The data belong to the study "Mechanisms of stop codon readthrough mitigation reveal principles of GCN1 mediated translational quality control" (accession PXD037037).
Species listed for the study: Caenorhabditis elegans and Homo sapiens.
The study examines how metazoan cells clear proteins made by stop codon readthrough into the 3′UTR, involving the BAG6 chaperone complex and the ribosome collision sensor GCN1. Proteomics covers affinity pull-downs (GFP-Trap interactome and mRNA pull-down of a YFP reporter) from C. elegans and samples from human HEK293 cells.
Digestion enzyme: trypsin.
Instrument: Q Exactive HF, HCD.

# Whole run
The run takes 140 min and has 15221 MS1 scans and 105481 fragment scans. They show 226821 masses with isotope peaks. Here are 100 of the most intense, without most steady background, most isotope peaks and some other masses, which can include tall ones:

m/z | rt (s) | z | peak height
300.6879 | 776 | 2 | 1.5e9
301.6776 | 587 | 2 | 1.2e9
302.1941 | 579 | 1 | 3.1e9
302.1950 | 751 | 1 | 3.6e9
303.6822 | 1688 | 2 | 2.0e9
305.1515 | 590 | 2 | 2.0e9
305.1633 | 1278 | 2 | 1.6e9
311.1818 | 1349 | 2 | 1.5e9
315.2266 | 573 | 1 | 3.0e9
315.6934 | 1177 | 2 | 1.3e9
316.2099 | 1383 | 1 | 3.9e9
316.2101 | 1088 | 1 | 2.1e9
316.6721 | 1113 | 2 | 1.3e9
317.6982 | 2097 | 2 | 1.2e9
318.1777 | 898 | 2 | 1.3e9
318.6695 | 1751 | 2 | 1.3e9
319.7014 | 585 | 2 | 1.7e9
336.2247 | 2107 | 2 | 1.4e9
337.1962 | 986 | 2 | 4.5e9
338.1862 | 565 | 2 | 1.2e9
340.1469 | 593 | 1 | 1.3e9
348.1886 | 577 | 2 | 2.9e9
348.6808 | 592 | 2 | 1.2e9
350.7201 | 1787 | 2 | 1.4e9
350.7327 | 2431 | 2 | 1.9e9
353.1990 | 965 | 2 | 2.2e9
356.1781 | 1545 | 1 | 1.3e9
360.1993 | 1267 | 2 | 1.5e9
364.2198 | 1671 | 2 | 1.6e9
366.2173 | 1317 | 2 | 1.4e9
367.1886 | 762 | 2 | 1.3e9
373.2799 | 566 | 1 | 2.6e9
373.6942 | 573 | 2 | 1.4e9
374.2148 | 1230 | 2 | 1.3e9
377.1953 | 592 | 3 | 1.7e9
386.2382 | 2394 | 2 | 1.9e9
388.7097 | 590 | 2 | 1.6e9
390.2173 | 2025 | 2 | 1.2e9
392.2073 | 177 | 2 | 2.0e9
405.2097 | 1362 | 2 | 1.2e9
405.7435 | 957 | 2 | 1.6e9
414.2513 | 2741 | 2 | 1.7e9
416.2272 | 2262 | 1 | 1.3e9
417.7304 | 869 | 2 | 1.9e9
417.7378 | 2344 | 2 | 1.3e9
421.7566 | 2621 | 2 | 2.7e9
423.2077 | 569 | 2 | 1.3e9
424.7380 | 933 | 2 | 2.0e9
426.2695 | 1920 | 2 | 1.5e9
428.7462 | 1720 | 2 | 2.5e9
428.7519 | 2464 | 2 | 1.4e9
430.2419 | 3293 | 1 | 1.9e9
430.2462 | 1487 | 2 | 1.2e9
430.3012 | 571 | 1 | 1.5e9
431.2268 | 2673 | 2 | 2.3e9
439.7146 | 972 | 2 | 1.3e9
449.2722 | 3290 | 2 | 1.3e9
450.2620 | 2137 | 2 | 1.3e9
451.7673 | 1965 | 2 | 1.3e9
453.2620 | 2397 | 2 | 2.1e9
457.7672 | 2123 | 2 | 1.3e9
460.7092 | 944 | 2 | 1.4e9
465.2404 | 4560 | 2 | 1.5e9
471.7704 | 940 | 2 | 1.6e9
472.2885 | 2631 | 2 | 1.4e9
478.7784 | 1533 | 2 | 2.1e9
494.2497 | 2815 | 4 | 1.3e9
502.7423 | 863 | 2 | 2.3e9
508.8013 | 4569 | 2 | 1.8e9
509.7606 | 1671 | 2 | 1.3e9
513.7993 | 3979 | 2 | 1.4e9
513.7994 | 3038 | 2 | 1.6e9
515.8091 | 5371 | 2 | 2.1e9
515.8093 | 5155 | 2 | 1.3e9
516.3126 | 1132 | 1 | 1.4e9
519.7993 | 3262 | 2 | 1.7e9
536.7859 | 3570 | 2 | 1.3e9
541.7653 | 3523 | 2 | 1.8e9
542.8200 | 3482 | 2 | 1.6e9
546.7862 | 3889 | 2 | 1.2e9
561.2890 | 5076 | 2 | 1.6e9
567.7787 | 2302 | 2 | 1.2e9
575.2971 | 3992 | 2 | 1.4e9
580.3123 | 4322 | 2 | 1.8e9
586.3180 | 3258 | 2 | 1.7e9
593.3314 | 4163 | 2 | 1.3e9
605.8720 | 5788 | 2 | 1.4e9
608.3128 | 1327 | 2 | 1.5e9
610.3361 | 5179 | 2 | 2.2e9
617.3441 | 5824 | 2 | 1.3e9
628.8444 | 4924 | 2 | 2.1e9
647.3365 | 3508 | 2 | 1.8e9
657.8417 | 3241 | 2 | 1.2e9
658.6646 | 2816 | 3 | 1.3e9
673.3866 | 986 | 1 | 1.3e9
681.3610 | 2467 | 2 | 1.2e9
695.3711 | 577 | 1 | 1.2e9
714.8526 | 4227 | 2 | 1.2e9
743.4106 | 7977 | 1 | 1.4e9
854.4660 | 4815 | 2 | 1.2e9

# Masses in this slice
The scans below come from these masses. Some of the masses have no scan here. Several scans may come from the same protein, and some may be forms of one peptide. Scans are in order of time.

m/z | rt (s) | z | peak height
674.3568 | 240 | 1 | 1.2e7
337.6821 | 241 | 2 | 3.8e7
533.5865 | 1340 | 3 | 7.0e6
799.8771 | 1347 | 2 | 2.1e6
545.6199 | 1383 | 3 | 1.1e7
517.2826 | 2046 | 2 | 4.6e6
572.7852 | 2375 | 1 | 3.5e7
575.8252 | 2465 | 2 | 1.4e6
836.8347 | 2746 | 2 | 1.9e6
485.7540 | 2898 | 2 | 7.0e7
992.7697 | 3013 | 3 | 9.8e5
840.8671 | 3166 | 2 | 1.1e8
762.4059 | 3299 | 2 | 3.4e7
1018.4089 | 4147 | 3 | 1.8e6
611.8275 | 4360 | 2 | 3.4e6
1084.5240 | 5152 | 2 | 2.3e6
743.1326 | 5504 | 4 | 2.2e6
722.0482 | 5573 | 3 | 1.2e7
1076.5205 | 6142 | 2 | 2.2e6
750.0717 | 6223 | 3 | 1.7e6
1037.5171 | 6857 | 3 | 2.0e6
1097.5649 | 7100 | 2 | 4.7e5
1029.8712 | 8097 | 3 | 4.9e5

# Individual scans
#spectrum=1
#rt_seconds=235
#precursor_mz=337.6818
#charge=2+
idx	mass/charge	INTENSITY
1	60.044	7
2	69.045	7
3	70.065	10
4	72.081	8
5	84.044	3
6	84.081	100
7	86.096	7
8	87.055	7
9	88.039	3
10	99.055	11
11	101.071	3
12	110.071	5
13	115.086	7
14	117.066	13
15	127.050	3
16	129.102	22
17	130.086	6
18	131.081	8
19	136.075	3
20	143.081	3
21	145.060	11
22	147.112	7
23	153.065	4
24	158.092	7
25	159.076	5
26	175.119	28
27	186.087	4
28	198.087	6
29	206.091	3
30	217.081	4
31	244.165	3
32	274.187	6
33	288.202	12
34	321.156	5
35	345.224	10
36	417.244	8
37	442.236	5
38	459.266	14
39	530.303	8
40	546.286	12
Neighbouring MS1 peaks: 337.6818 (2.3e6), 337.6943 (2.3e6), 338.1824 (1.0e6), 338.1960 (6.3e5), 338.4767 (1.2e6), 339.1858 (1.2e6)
Leading candidate: GSANAVR (0.99)
Fragment assignments:
| m/z | ion |
|---|---|
| 60.044 | S immonium |
| 72.081 | V immonium |
| 87.055 | N immonium |
| 117.066 | a2 |
| 127.050 | b2-H2O |
| 145.060 | b2 |
| 158.092 | y1-NH3 |
| 175.119 | y1 |
| 198.087 | b3-H2O |
| 274.187 | y2 |
| 345.224 | y3 |
| 442.236 | y4-NH3 |
| 459.266 | y4 |
| 530.303 | y5 |

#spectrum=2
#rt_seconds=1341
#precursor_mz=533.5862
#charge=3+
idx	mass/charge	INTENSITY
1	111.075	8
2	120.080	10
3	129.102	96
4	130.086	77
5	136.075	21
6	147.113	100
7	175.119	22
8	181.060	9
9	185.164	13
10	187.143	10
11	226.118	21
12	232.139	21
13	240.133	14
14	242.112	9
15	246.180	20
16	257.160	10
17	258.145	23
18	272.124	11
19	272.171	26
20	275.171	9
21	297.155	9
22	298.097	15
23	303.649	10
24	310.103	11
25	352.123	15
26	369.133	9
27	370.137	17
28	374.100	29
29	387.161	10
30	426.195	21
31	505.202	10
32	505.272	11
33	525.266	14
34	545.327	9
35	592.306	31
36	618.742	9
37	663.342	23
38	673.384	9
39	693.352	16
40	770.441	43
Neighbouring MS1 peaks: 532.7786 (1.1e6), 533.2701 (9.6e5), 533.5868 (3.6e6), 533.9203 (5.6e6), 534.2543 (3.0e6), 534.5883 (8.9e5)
Leading candidate: QDM[Oxidation]ATEHPQAEVVK (0.90)
Fragment assignments:
| m/z | ion |
|---|---|
| 129.102 | y1-H2O |
| 130.086 | y1-NH3 |
| 147.113 | y1 |
| 246.180 | y2 |
| 297.155 | int(PQA) |
| 374.100 | b3-NH3 |
| 426.195 | int(PQAE) |
| 525.266 | int(PQAEV) |
| 545.327 | y5 |
| 673.384 | y6 |
| 770.441 | y7 |

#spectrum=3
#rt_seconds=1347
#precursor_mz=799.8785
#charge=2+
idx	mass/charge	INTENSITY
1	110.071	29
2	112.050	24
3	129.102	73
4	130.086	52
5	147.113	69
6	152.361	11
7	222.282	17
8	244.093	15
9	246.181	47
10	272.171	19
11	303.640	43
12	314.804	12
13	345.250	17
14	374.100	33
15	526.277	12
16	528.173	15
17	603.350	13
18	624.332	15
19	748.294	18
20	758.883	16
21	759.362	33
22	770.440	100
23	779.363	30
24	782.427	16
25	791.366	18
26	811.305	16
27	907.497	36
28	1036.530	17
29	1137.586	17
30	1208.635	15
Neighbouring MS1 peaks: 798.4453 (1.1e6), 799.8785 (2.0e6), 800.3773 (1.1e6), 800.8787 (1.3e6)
The same neutral mass as scan 2, at another charge and at about the same time. Shared peaks include scan 2's y1, y2 and y7.
Leading candidate: QDM[Oxidation]ATEHPQAEVVK (0.99)
Fragment assignments:
| m/z | ion |
|---|---|
| 110.071 | H immonium |
| 129.102 | y1-H2O |
| 130.086 | y1-NH3 |
| 147.113 | y1 |
| 244.093 | b2 |
| 246.181 | y2 |
| 345.250 | y3 |
| 374.100 | b3-NH3 |
| 624.332 | int(PQAEVV) |
| 770.440 | y7 |
| 791.366 | p-NH3++ |
| 811.305 | b7-H2O |
| 907.497 | y8 |
| 1137.586 | y10 |
| 1208.635 | y11 |

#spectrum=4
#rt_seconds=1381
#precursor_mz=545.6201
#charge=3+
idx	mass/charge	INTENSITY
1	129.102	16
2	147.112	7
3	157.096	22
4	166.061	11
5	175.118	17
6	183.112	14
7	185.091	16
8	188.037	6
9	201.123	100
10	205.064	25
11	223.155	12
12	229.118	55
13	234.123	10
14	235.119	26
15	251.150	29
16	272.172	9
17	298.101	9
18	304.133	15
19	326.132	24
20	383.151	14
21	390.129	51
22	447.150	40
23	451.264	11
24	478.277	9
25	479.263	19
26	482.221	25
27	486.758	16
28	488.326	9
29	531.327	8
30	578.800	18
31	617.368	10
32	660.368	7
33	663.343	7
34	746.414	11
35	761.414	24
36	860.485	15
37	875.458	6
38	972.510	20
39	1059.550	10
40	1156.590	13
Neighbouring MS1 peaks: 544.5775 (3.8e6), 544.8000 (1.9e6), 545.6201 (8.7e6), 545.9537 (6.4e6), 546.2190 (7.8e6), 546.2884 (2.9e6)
Leading candidate: DLLHPSPEEEK[Carbamidomethyl]RK (0.75); or none of these (0.25)
Fragment assignments:
| m/z | ion |
|---|---|
| 129.102 | y1-H2O |
| 147.112 | y1 |
| 201.123 | a2 |
| 229.118 | b2 |
| 451.264 | a4 |
| 479.263 | b4 |
| 486.758 | y7++ |
| 488.326 | y3 |
| 578.800 | y9++ |
| 617.368 | y4 |
| 663.343 | b6 |
| 746.414 | y5 |
| 875.458 | y6 |
| 972.510 | y7 |
| 1059.550 | y8 |
| 1156.590 | y9 |

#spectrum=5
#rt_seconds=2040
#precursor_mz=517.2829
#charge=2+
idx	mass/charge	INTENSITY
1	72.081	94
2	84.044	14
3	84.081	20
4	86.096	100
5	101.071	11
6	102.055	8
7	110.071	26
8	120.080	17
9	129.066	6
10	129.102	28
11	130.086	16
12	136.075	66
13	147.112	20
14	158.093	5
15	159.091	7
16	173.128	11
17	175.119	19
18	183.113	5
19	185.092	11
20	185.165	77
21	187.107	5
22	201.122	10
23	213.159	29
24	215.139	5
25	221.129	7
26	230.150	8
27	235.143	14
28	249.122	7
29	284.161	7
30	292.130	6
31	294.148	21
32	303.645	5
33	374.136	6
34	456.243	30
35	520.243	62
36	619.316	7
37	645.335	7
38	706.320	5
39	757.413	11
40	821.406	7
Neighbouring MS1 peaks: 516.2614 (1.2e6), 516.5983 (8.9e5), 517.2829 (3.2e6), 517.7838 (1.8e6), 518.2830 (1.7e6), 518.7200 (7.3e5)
Leading candidate: VLTTVPEM[Oxidation]K (0.99)
Fragment assignments:
| m/z | ion |
|---|---|
| 72.081 | V immonium |
| 84.044 | E-H2O immonium |
| 84.081 | K-NH3 immonium |
| 86.096 | L/I immonium |
| 102.055 | E immonium |
| 129.102 | y1-H2O |
| 130.086 | y1-NH3 |
| 147.112 | y1 |
| 173.128 | int(TV-CO) |
| 183.113 | int(TV-H2O) |
| 185.165 | a2 |
| 201.122 | int(TV) |
| 213.159 | b2 |
| 215.139 | int(LT) |
| 230.150 | y2-CH4SO |
| 294.148 | y2 |
| 374.136 | int(PEM[Oxidation]) |
| 456.243 | y4-CH4SO |
| 520.243 | y4 |
| 619.316 | y5 |
| 821.406 | y7 |

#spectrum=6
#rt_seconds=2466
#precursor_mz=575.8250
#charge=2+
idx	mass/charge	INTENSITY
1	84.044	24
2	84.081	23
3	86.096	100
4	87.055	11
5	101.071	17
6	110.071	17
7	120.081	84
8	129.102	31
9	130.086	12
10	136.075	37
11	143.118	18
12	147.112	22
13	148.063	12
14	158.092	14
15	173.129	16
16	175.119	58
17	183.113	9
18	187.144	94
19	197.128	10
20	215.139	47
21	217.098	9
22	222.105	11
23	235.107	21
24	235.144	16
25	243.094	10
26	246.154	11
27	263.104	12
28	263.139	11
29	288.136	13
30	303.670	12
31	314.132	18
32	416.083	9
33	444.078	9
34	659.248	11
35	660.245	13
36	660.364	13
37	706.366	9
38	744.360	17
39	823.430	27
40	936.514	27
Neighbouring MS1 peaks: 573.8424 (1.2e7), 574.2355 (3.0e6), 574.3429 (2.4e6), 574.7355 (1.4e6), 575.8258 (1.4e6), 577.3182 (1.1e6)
Leading candidate: TIIYLDREK (0.99)
Fragment assignments:
| m/z | ion |
|---|---|
| 84.044 | E-H2O immonium |
| 84.081 | K-NH3 immonium |
| 86.096 | L/I immonium |
| 129.102 | y1-H2O |
| 130.086 | y1-NH3 |
| 136.075 | Y immonium |
| 147.112 | y1 |
| 187.144 | a2 |
| 197.128 | b2-H2O |
| 215.139 | b2 |
| 660.364 | y5 |
| 823.430 | y6 |
| 936.514 | y7 |

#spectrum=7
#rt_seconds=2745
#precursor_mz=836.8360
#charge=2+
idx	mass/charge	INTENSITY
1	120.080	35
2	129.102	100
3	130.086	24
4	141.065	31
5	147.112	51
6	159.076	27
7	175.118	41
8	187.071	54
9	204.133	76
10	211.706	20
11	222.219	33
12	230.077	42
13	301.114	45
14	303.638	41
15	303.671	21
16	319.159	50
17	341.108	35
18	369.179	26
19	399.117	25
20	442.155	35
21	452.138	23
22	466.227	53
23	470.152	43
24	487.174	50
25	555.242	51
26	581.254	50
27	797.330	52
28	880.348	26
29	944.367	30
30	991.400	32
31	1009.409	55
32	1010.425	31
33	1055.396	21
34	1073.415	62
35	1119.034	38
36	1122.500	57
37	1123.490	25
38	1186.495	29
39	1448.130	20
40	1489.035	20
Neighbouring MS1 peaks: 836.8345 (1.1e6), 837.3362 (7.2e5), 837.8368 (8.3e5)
Leading candidate: GEDNAIEM[Oxidation]SEDFDGK (0.99)
Fragment assignments:
| m/z | ion |
|---|---|
| 120.080 | F immonium |
| 129.102 | y1-H2O |
| 130.086 | y1-NH3 |
| 147.112 | y1 |
| 159.076 | a2 |
| 187.071 | b2 |
| 204.133 | y2 |
| 230.077 | int(DN) |
| 301.114 | int(DNA) |
| 319.159 | y3 |
| 399.117 | b4-NH3 |
| 466.227 | y4 |
| 470.152 | b5-NH3 |
| 487.174 | b5 |
| 581.254 | y5 |
| 797.330 | y7 |
| 944.367 | y8 |
| 1009.409 | y9-CH4SO |
| 1055.396 | y9-H2O |
| 1073.415 | y9 |
| 1186.495 | y10 |

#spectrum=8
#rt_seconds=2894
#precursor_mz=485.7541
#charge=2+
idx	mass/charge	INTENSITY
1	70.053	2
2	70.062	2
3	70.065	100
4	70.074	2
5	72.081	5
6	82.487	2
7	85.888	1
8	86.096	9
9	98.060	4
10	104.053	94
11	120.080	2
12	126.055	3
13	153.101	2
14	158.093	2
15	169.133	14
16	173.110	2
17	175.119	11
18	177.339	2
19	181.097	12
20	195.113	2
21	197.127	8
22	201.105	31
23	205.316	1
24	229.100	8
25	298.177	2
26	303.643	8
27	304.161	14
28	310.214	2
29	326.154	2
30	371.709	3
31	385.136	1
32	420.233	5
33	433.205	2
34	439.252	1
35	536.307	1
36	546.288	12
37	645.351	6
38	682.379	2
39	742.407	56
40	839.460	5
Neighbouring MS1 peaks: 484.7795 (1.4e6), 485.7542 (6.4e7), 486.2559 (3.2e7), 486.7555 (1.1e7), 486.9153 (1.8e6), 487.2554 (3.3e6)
Leading candidate: MPPVLEER (0.99)
Fragment assignments:
| m/z | ion |
|---|---|
| 70.065 | P immonium |
| 72.081 | V immonium |
| 86.096 | L/I immonium |
| 104.053 | M immonium |
| 158.093 | y1-NH3 |
| 169.133 | int(PV-CO) |
| 175.119 | y1 |
| 195.113 | int(PP) |
| 197.127 | int(PV) |
| 201.105 | a2 |
| 229.100 | b2 |
| 304.161 | y2 |
| 310.214 | int(PVL) |
| 326.154 | b3 |
| 371.709 | y6++ |
| 420.233 | y7++ |
| 433.205 | y3 |
| 439.252 | int(PVLE) |
| 536.307 | int(PPVLE) |
| 546.288 | y4 |
| 645.351 | y5 |
| 742.407 | y6 |
| 839.460 | y7 |

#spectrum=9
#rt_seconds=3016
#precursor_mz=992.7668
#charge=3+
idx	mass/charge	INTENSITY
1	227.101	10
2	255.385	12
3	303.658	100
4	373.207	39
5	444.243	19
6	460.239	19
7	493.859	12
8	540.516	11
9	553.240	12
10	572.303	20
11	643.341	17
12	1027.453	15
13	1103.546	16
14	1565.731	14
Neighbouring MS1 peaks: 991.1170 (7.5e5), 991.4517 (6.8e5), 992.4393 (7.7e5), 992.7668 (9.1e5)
Leading candidate: EHASC[Carbamidomethyl]GQTGVENMQNTQAM[Oxidation]ELAGAAPEK picked at isotope +1 (0.50); or none of these (0.50)
Fragment assignments:
| m/z | ion |
|---|---|
| 373.207 | y3 |
| 444.243 | y4 |
| 572.303 | y6 |
| 643.341 | y7 |
| 1103.546 | y11 |

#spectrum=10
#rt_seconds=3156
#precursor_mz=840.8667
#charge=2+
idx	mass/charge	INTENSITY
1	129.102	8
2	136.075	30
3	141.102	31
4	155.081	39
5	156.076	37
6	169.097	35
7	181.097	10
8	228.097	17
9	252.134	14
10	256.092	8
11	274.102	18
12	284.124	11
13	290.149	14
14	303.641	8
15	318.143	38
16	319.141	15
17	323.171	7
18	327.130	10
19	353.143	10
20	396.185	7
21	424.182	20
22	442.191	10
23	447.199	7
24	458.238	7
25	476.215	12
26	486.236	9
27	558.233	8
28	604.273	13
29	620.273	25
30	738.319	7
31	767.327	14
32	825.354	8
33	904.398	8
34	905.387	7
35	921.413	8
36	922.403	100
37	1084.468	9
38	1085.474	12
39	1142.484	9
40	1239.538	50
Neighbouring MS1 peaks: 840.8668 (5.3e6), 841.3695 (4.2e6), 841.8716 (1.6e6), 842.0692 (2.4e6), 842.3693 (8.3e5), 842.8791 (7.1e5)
Leading candidate: DGTPAPGYPSYQQYH (0.99)
Fragment assignments:
| m/z | ion |
|---|---|
| 136.075 | Y immonium |
| 141.102 | int(PA-CO) |
| 155.081 | int(PG) |
| 156.076 | y1 |
| 169.097 | int(PA) |
| 256.092 | b3-H2O |
| 274.102 | b3 |
| 318.143 | int(PGY) |
| 319.141 | y2 |
| 323.171 | int(PAPG) |
| 353.143 | b4-H2O |
| 424.182 | b5-H2O |
| 442.191 | b5 |
| 447.199 | y3 |
| 476.215 | int(PSYQ) |
| 486.236 | int(PAPGY) |
| 558.233 | y4-NH3 |
| 604.273 | int(PSYQQ) |
| 620.273 | y10++ |
| 738.319 | y5 |
| 825.354 | y6 |
| 904.398 | y7-H2O |
| 905.387 | y7-NH3 |
| 922.403 | y7 |
| 1085.474 | y8 |
| 1142.484 | y9 |
| 1239.538 | y10 |

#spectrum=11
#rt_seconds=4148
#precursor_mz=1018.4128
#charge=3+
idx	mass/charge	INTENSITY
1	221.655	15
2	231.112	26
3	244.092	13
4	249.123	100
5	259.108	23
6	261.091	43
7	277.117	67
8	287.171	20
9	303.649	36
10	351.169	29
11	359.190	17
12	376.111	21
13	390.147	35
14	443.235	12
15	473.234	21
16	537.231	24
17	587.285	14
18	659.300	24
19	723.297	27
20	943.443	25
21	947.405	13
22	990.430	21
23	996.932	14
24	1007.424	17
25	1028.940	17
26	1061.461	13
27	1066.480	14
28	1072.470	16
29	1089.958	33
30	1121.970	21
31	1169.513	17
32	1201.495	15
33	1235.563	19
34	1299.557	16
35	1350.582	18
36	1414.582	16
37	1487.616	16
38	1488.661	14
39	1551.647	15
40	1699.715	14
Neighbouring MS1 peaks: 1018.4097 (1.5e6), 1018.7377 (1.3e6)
Leading candidate: EFMEDSAGEGATEFHDYEGGGIGEGEGM[Oxidation]K picked at isotope +1 (0.90)
Fragment assignments:
| m/z | ion |
|---|---|
| 244.092 | int(GEG) |
| 249.123 | a2 |
| 259.108 | b2-H2O |
| 261.091 | int(ME) |
| 277.117 | b2 |
| 287.171 | y3-CH4SO |
| 351.169 | y3 |
| 390.147 | b3-H2O |
| 473.234 | y5-CH4SO |
| 537.231 | y5 |
| 659.300 | y7-CH4SO |
| 723.297 | y7 |
| 990.430 | y11-NH3 |
| 996.932 | y20-CH4SO++ |
| 1028.940 | y20++ |
| 1121.970 | y22++ |
| 1235.563 | y13-CH4SO |
| 1299.557 | y13 |
| 1350.582 | y14-CH4SO |
| 1414.582 | y14 |
| 1551.647 | y15 |

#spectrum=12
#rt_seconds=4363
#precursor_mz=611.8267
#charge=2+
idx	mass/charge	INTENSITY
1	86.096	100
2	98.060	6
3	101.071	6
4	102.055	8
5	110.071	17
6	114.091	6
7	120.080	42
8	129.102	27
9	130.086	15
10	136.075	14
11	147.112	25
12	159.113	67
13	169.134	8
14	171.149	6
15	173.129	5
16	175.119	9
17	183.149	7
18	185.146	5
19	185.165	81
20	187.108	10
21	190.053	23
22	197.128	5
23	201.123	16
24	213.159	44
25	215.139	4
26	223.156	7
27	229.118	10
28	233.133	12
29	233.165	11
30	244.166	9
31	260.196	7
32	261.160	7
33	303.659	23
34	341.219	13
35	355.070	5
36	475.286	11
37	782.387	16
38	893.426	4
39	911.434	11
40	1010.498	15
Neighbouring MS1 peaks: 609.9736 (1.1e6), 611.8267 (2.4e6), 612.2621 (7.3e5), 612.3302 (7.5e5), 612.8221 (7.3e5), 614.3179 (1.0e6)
Leading candidate: LVVEC[Carbamidomethyl]FSQLK (0.99)
Fragment assignments:
| m/z | ion |
|---|---|
| 86.096 | L/I immonium |
| 101.071 | Q immonium |
| 102.055 | E immonium |
| 120.080 | F immonium |
| 129.102 | y1-H2O |
| 130.086 | y1-NH3 |
| 147.112 | y1 |
| 185.165 | a2 |
| 201.123 | int(VE-CO) |
| 213.159 | b2 |
| 229.118 | int(VE) |
| 260.196 | y2 |
| 475.286 | y4 |
| 782.387 | y6 |
| 911.434 | y7 |
| 1010.498 | y8 |

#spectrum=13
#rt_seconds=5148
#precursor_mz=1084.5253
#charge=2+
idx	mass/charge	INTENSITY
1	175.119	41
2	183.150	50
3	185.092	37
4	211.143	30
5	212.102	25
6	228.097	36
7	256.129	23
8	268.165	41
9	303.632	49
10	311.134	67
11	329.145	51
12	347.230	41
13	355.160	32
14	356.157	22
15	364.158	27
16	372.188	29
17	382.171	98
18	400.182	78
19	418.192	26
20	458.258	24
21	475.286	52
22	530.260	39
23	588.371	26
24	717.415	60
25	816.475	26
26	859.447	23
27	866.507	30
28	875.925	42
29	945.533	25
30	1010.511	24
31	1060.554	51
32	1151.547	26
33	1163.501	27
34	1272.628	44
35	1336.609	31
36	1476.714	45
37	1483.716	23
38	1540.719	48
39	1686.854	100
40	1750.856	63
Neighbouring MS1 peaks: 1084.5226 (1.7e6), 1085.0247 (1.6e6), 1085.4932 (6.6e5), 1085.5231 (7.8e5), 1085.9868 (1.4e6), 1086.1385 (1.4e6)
Leading candidate: SGTTAPLGFDEM[Oxidation]EVEIQTVK (0.99)
Fragment assignments:
| m/z | ion |
|---|---|
| 228.097 | b3-H2O |
| 268.165 | int(PLG) |
| 329.145 | b4-H2O |
| 347.230 | y3 |
| 400.182 | b5-H2O |
| 418.192 | b5 |
| 458.258 | y4-NH3 |
| 475.286 | y4 |
| 530.260 | int(PLGFD) |
| 588.371 | y5 |
| 717.415 | y6 |
| 816.475 | y7 |
| 875.925 | y15++ |
| 945.533 | y8 |
| 1272.628 | y11-CH4SO |
| 1336.609 | y11 |
| 1476.714 | y13-CH4SO |
| 1483.716 | y12 |
| 1540.719 | y13 |
| 1686.854 | y15-CH4SO |
| 1750.856 | y15 |

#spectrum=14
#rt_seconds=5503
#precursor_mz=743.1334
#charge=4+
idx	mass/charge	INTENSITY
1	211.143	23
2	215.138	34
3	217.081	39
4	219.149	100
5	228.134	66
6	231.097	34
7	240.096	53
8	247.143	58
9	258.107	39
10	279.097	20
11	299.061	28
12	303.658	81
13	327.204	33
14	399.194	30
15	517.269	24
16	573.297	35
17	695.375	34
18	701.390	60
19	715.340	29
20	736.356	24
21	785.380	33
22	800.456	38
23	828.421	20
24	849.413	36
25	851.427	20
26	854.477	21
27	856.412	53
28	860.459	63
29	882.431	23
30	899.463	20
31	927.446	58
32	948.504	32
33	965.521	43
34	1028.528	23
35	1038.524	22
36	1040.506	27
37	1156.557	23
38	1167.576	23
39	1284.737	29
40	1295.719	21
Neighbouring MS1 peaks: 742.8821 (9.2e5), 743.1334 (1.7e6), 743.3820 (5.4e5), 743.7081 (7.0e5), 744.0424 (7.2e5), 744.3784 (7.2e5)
Leading candidate: TEAQKGAYIELTLQTYQEALSRHSAAS picked at isotope +3 (0.85); or TEAQKGAYIELTLQ[Deamidated]TYQEALSRHSAAS picked at isotope +2 (0.05)
The extra dalton could be deamidation or an isotope peak.
Fragment assignments (top candidate):
| m/z | ion |
|---|---|
| 231.097 | b2 |
| 715.340 | y7 |
| 828.421 | y8 |
| 849.413 | b8 |
| 882.431 | y9-NH3 |
| 899.463 | y9 |
| 1028.528 | y10 |
| 1156.557 | y11 |
| 1167.576 | y21-H2O++ |

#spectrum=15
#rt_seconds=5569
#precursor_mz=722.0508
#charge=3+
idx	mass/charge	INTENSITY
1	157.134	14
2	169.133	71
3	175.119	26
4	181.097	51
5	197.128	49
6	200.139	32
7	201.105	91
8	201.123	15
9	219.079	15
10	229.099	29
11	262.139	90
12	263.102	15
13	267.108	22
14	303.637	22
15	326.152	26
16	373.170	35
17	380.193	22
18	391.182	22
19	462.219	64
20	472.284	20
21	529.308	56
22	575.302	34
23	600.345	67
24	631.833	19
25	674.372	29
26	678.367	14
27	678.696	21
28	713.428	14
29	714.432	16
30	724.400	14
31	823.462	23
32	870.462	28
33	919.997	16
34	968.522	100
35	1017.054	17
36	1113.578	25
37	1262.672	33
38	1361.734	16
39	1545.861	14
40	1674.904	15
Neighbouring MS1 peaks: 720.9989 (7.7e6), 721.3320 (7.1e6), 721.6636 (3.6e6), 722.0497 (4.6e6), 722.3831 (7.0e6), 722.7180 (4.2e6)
Relative to scan 8, this peptide measures about 1193.64 Da heavier. Shared peaks include scan 8's b2 and b3. Moved by the same mass, divided by the ion's charge: scan 8's y6++ to 968.522 (y17++ here), y7++ to 1017.054 (y18++ here).
Leading candidate: MPPVLEERVPINDVLAEDK (0.99)
Fragment assignments:
| m/z | ion |
|---|---|
| 169.133 | int(PV-CO) |
| 197.128 | int(PV) |
| 201.105 | a2 |
| 229.099 | b2 |
| 262.139 | y2 |
| 326.152 | b3 |
| 373.170 | y3-H2O |
| 391.182 | y3 |
| 462.219 | y4 |
| 575.302 | y5 |
| 674.372 | y6 |
| 678.367 | y18+++ |
| 678.696 | y18+++ isotope |
| 724.400 | int(PVLEER) |
| 870.462 | y15++ |
| 919.997 | y16++ |
| 968.522 | y17++ |
| 1017.054 | y18++ |
| 1113.578 | y10 |
Likely also present: EHINLGC[Carbamidomethyl]DMDFDIAGPSIR, charge 3, m/z 720.66; its peaks: y1 175.119, b2 267.108, b3 380.193, y4 472.284, y5 529.308, y6 600.345, y7 713.428

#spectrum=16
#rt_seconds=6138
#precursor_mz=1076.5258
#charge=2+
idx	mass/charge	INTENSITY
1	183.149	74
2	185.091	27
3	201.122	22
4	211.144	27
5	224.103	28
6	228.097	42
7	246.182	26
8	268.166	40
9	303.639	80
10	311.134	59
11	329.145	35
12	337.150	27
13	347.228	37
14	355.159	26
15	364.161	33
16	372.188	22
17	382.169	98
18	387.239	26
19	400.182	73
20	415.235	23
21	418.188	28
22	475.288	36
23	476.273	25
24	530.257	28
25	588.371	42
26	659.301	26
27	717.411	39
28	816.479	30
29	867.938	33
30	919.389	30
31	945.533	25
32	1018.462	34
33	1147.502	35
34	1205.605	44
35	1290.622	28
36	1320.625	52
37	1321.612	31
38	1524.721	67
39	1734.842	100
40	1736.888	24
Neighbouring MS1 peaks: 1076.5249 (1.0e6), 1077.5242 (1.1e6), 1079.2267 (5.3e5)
Compared with scan 13, this peptide measures about 16.00 Da lighter. Shared peaks include that scan's b5, y3, y4, y5, y6, y7 and y8. Shifted by that mass, divided by the ion's charge: scan 13's y11 to 1320.625, y13 to 1524.721, y15 to 1734.842, y15++ to 867.938.
Leading candidate: SGTTAPLGFDEMEVEIQTVK (0.99)
Fragment assignments:
| m/z | ion |
|---|---|
| 183.149 | int(PL-CO) |
| 201.122 | int(TV) |
| 211.144 | int(PL) |
| 228.097 | b3-H2O |
| 246.182 | y2 |
| 268.166 | int(PLG) |
| 329.145 | b4-H2O |
| 347.228 | y3 |
| 400.182 | b5-H2O |
| 415.235 | int(PLGF) |
| 418.188 | b5 |
| 475.288 | y4 |
| 530.257 | int(PLGFD) |
| 588.371 | y5 |
| 659.301 | int(PLGFDE) |
| 717.411 | y6 |
| 816.479 | y7 |
| 867.938 | y15++ |
| 945.533 | y8 |
| 1205.605 | y10 |
| 1320.625 | y11 |
| 1524.721 | y13 |
| 1734.842 | y15 |

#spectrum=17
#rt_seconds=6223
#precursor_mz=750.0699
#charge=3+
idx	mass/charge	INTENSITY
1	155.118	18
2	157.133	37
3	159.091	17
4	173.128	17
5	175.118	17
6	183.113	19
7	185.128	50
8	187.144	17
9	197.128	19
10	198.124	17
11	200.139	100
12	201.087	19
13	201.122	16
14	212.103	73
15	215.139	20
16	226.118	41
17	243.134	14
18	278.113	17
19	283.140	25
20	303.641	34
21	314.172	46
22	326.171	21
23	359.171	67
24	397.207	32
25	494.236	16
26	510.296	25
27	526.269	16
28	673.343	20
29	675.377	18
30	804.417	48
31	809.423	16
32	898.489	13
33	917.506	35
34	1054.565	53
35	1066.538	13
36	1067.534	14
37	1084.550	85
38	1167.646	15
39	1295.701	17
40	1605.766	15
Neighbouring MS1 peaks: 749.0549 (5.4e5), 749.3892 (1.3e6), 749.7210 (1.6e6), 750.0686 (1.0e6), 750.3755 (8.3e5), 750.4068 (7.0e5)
Leading candidate: N[Deamidated]IPQGLESIQIHLEASAASLR (0.30); or NIPQGLESIQIHLEASAASLR picked at isotope +1 (0.20); or NIPQ[Deamidated]GLESIQIHLEASAASLR (0.10); or NIPQGLESIQ[Deamidated]IHLEASAASLR (0.05); or none of these (0.35)
Fragment assignments (top candidate):
| m/z | ion |
|---|---|
| 175.118 | y1 |
| 201.122 | a2 |
| 283.140 | int(PQG) |
| 314.172 | int(LEA) |
| 326.171 | b3 |
| 675.377 | y7 |
| 804.417 | y8 |
| 917.506 | y9 |
| 1054.565 | y10 |
| 1167.646 | y11 |
| 1295.701 | y12 |

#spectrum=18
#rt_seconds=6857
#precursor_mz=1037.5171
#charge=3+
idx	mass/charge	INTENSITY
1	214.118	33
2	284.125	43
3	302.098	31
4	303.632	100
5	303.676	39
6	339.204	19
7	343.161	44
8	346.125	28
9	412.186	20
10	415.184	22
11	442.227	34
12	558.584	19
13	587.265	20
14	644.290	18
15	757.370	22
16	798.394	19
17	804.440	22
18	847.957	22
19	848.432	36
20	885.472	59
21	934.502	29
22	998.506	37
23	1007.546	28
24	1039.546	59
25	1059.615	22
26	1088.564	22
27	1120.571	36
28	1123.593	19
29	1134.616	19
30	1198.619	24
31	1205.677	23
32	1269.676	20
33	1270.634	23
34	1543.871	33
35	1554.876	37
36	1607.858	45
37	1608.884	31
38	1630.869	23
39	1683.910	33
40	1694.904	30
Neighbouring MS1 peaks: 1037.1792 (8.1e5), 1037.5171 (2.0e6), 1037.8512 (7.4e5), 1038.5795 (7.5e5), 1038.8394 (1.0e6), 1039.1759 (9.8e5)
Leading candidate: LSEEYTFYPDAVSPLQASILQLQHGM[Oxidation]R picked at isotope +1 (0.90)
Fragment assignments:
| m/z | ion |
|---|---|
| 284.125 | int(PDA) |
| 346.125 | int(SEE) |
| 412.186 | int(YTF) |
| 644.290 | y5 |
| 757.370 | y6 |
| 804.440 | y14++ |
| 847.957 | y15++ |
| 998.506 | y8 |
| 1120.571 | y20++ |
| 1198.619 | y10 |
| 1269.676 | y11 |
| 1543.871 | y14-CH4SO |
| 1607.858 | y14 |
| 1694.904 | y15 |

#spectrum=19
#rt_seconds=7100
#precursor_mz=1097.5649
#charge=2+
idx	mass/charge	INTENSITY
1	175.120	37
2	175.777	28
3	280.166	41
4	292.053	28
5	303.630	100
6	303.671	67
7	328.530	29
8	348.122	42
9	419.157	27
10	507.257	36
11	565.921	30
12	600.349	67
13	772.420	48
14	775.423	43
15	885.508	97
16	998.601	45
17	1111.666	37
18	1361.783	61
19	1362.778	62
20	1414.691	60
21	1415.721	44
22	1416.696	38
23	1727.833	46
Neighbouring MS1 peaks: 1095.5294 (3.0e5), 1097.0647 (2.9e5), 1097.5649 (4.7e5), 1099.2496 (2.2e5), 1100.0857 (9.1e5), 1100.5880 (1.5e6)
Leading candidate: VAAEM[Oxidation]WQSYLILTAPLSQR picked at isotope +1 (0.60); or VAAEM[Oxidation]WQ[Deamidated]SYLILTAPLSQR (0.25)
The extra dalton could be deamidation or an isotope peak.
Fragment assignments (top candidate):
| m/z | ion |
|---|---|
| 175.120 | y1 |
| 348.122 | int(AEM[Oxidation]) |
| 600.349 | y5 |
| 772.420 | y7 |
| 885.508 | y8 |
| 998.601 | y9 |
| 1111.666 | y10 |
| 1361.783 | y12 |
| 1362.778 | y12 isotope |

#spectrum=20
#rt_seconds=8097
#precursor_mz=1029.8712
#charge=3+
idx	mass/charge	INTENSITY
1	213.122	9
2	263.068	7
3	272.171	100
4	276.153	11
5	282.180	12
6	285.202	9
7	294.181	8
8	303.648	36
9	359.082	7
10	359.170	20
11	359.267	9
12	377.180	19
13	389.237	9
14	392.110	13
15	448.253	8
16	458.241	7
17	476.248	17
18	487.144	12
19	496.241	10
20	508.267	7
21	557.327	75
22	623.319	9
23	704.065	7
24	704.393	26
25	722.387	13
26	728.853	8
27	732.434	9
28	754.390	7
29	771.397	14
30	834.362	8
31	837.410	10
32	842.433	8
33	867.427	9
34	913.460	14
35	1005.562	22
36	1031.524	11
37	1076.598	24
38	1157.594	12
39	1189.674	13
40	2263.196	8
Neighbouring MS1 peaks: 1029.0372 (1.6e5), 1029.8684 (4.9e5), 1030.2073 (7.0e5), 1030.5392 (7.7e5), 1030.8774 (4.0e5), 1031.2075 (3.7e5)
Leading candidate: FTQVFVDPLTVIDM[Oxidation]EFIASTLFPAIEK (0.90)
Fragment assignments:
| m/z | ion |
|---|---|
| 263.068 | int(DM[Oxidation]) |
| 276.153 | y2 |
| 282.180 | int(PAI) |
| 359.170 | b3-H2O |
| 377.180 | b3 |
| 389.237 | y3 |
| 392.110 | int(DM[Oxidation]E) |
| 448.253 | a4 |
| 458.241 | b4-H2O |
| 476.248 | b4 |
| 557.327 | y5 |
| 623.319 | b5 |
| 704.393 | y6 |
| 722.387 | b6 |
| 837.410 | b7 |
| 1005.562 | y9 |
| 1076.598 | y10 |
| 1189.674 | y11 |

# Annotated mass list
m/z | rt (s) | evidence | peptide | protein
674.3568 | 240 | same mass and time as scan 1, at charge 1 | GSANAVR | TIMM17B
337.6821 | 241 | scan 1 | GSANAVR | TIMM17B
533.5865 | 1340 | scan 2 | QDM[Oxidation]ATEHPQAEVVK | NKTR
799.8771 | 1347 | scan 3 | QDM[Oxidation]ATEHPQAEVVK | NKTR
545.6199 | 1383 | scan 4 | DLLHPSPEEEK[Carbamidomethyl]RK (uncertain) | RPS27, if the peptide is right
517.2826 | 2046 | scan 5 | VLTTVPEM[Oxidation]K | NKTR
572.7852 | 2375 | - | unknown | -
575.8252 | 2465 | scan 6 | TIIYLDREK | MDN1
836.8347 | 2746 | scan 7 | GEDNAIEM[Oxidation]SEDFDGK | MDN1
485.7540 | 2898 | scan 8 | MPPVLEER | MRPS22
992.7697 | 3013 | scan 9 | EHASC[Carbamidomethyl]GQTGVENMQNTQAM[Oxidation]ELAGAAPEK picked at isotope +1 (only a guess) | MDN1, if the peptide is right
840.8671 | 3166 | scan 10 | DGTPAPGYPSYQQYH | TIMM17B
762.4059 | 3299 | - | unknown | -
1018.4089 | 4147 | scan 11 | EFMEDSAGEGATEFHDYEGGGIGEGEGM[Oxidation]K picked at isotope +1 | MDN1
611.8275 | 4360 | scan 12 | LVVEC[Carbamidomethyl]FSQLK | MDN1
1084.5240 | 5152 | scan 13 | SGTTAPLGFDEM[Oxidation]EVEIQTVK | MDN1
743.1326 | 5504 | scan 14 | TEAQKGAYIELTLQTYQEALSRHSAAS picked at isotope +3 | MRPS22
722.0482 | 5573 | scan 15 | MPPVLEERVPINDVLAEDK | MRPS22
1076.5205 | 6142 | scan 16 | SGTTAPLGFDEMEVEIQTVK | MDN1
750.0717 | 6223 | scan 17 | N[Deamidated]IPQGLESIQIHLEASAASLR (only a guess) | MDN1, if the peptide is right
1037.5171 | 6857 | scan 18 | LSEEYTFYPDAVSPLQASILQLQHGM[Oxidation]R picked at isotope +1 | MDN1
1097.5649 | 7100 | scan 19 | VAAEM[Oxidation]WQSYLILTAPLSQR picked at isotope +1 (uncertain) | MDN1
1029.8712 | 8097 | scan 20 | FTQVFVDPLTVIDM[Oxidation]EFIASTLFPAIEK | MDN1

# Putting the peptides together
- Scans 1 and 10: 2 peptides of Mitochondrial import inner membrane translocase subunit Tim17-B (TIMM17B, O60830, Homo sapiens). These scans cover residues 50-56 and 158-172 of its 172 residues.
- Scans 2, 3 and 5: 2 peptides of NK-tumor recognition protein (NKTR, P30414, Homo sapiens). These scans cover residues 1164-1177 and 1250-1258 of its 1462 residues.
- Scans 6, 7, 11, 12, 13, 16, 18, 19 and 20: 8 peptides of Midasin (MDN1, Q9NU22, Homo sapiens). These scans cover residues 1888-1914, 2634-2642, 2812-2821, 3386-3412, 4659-4687, 4722-4736, 5214-5233 and 5308-5326 of its 5596 residues. Scans 9 and 17 may belong here too.
- Scans 8, 14 and 15: 3 peptides of Small ribosomal subunit protein mS22 (MRPS22, P82650, Homo sapiens). These scans cover residues 128-146 and 334-360 of its 360 residues.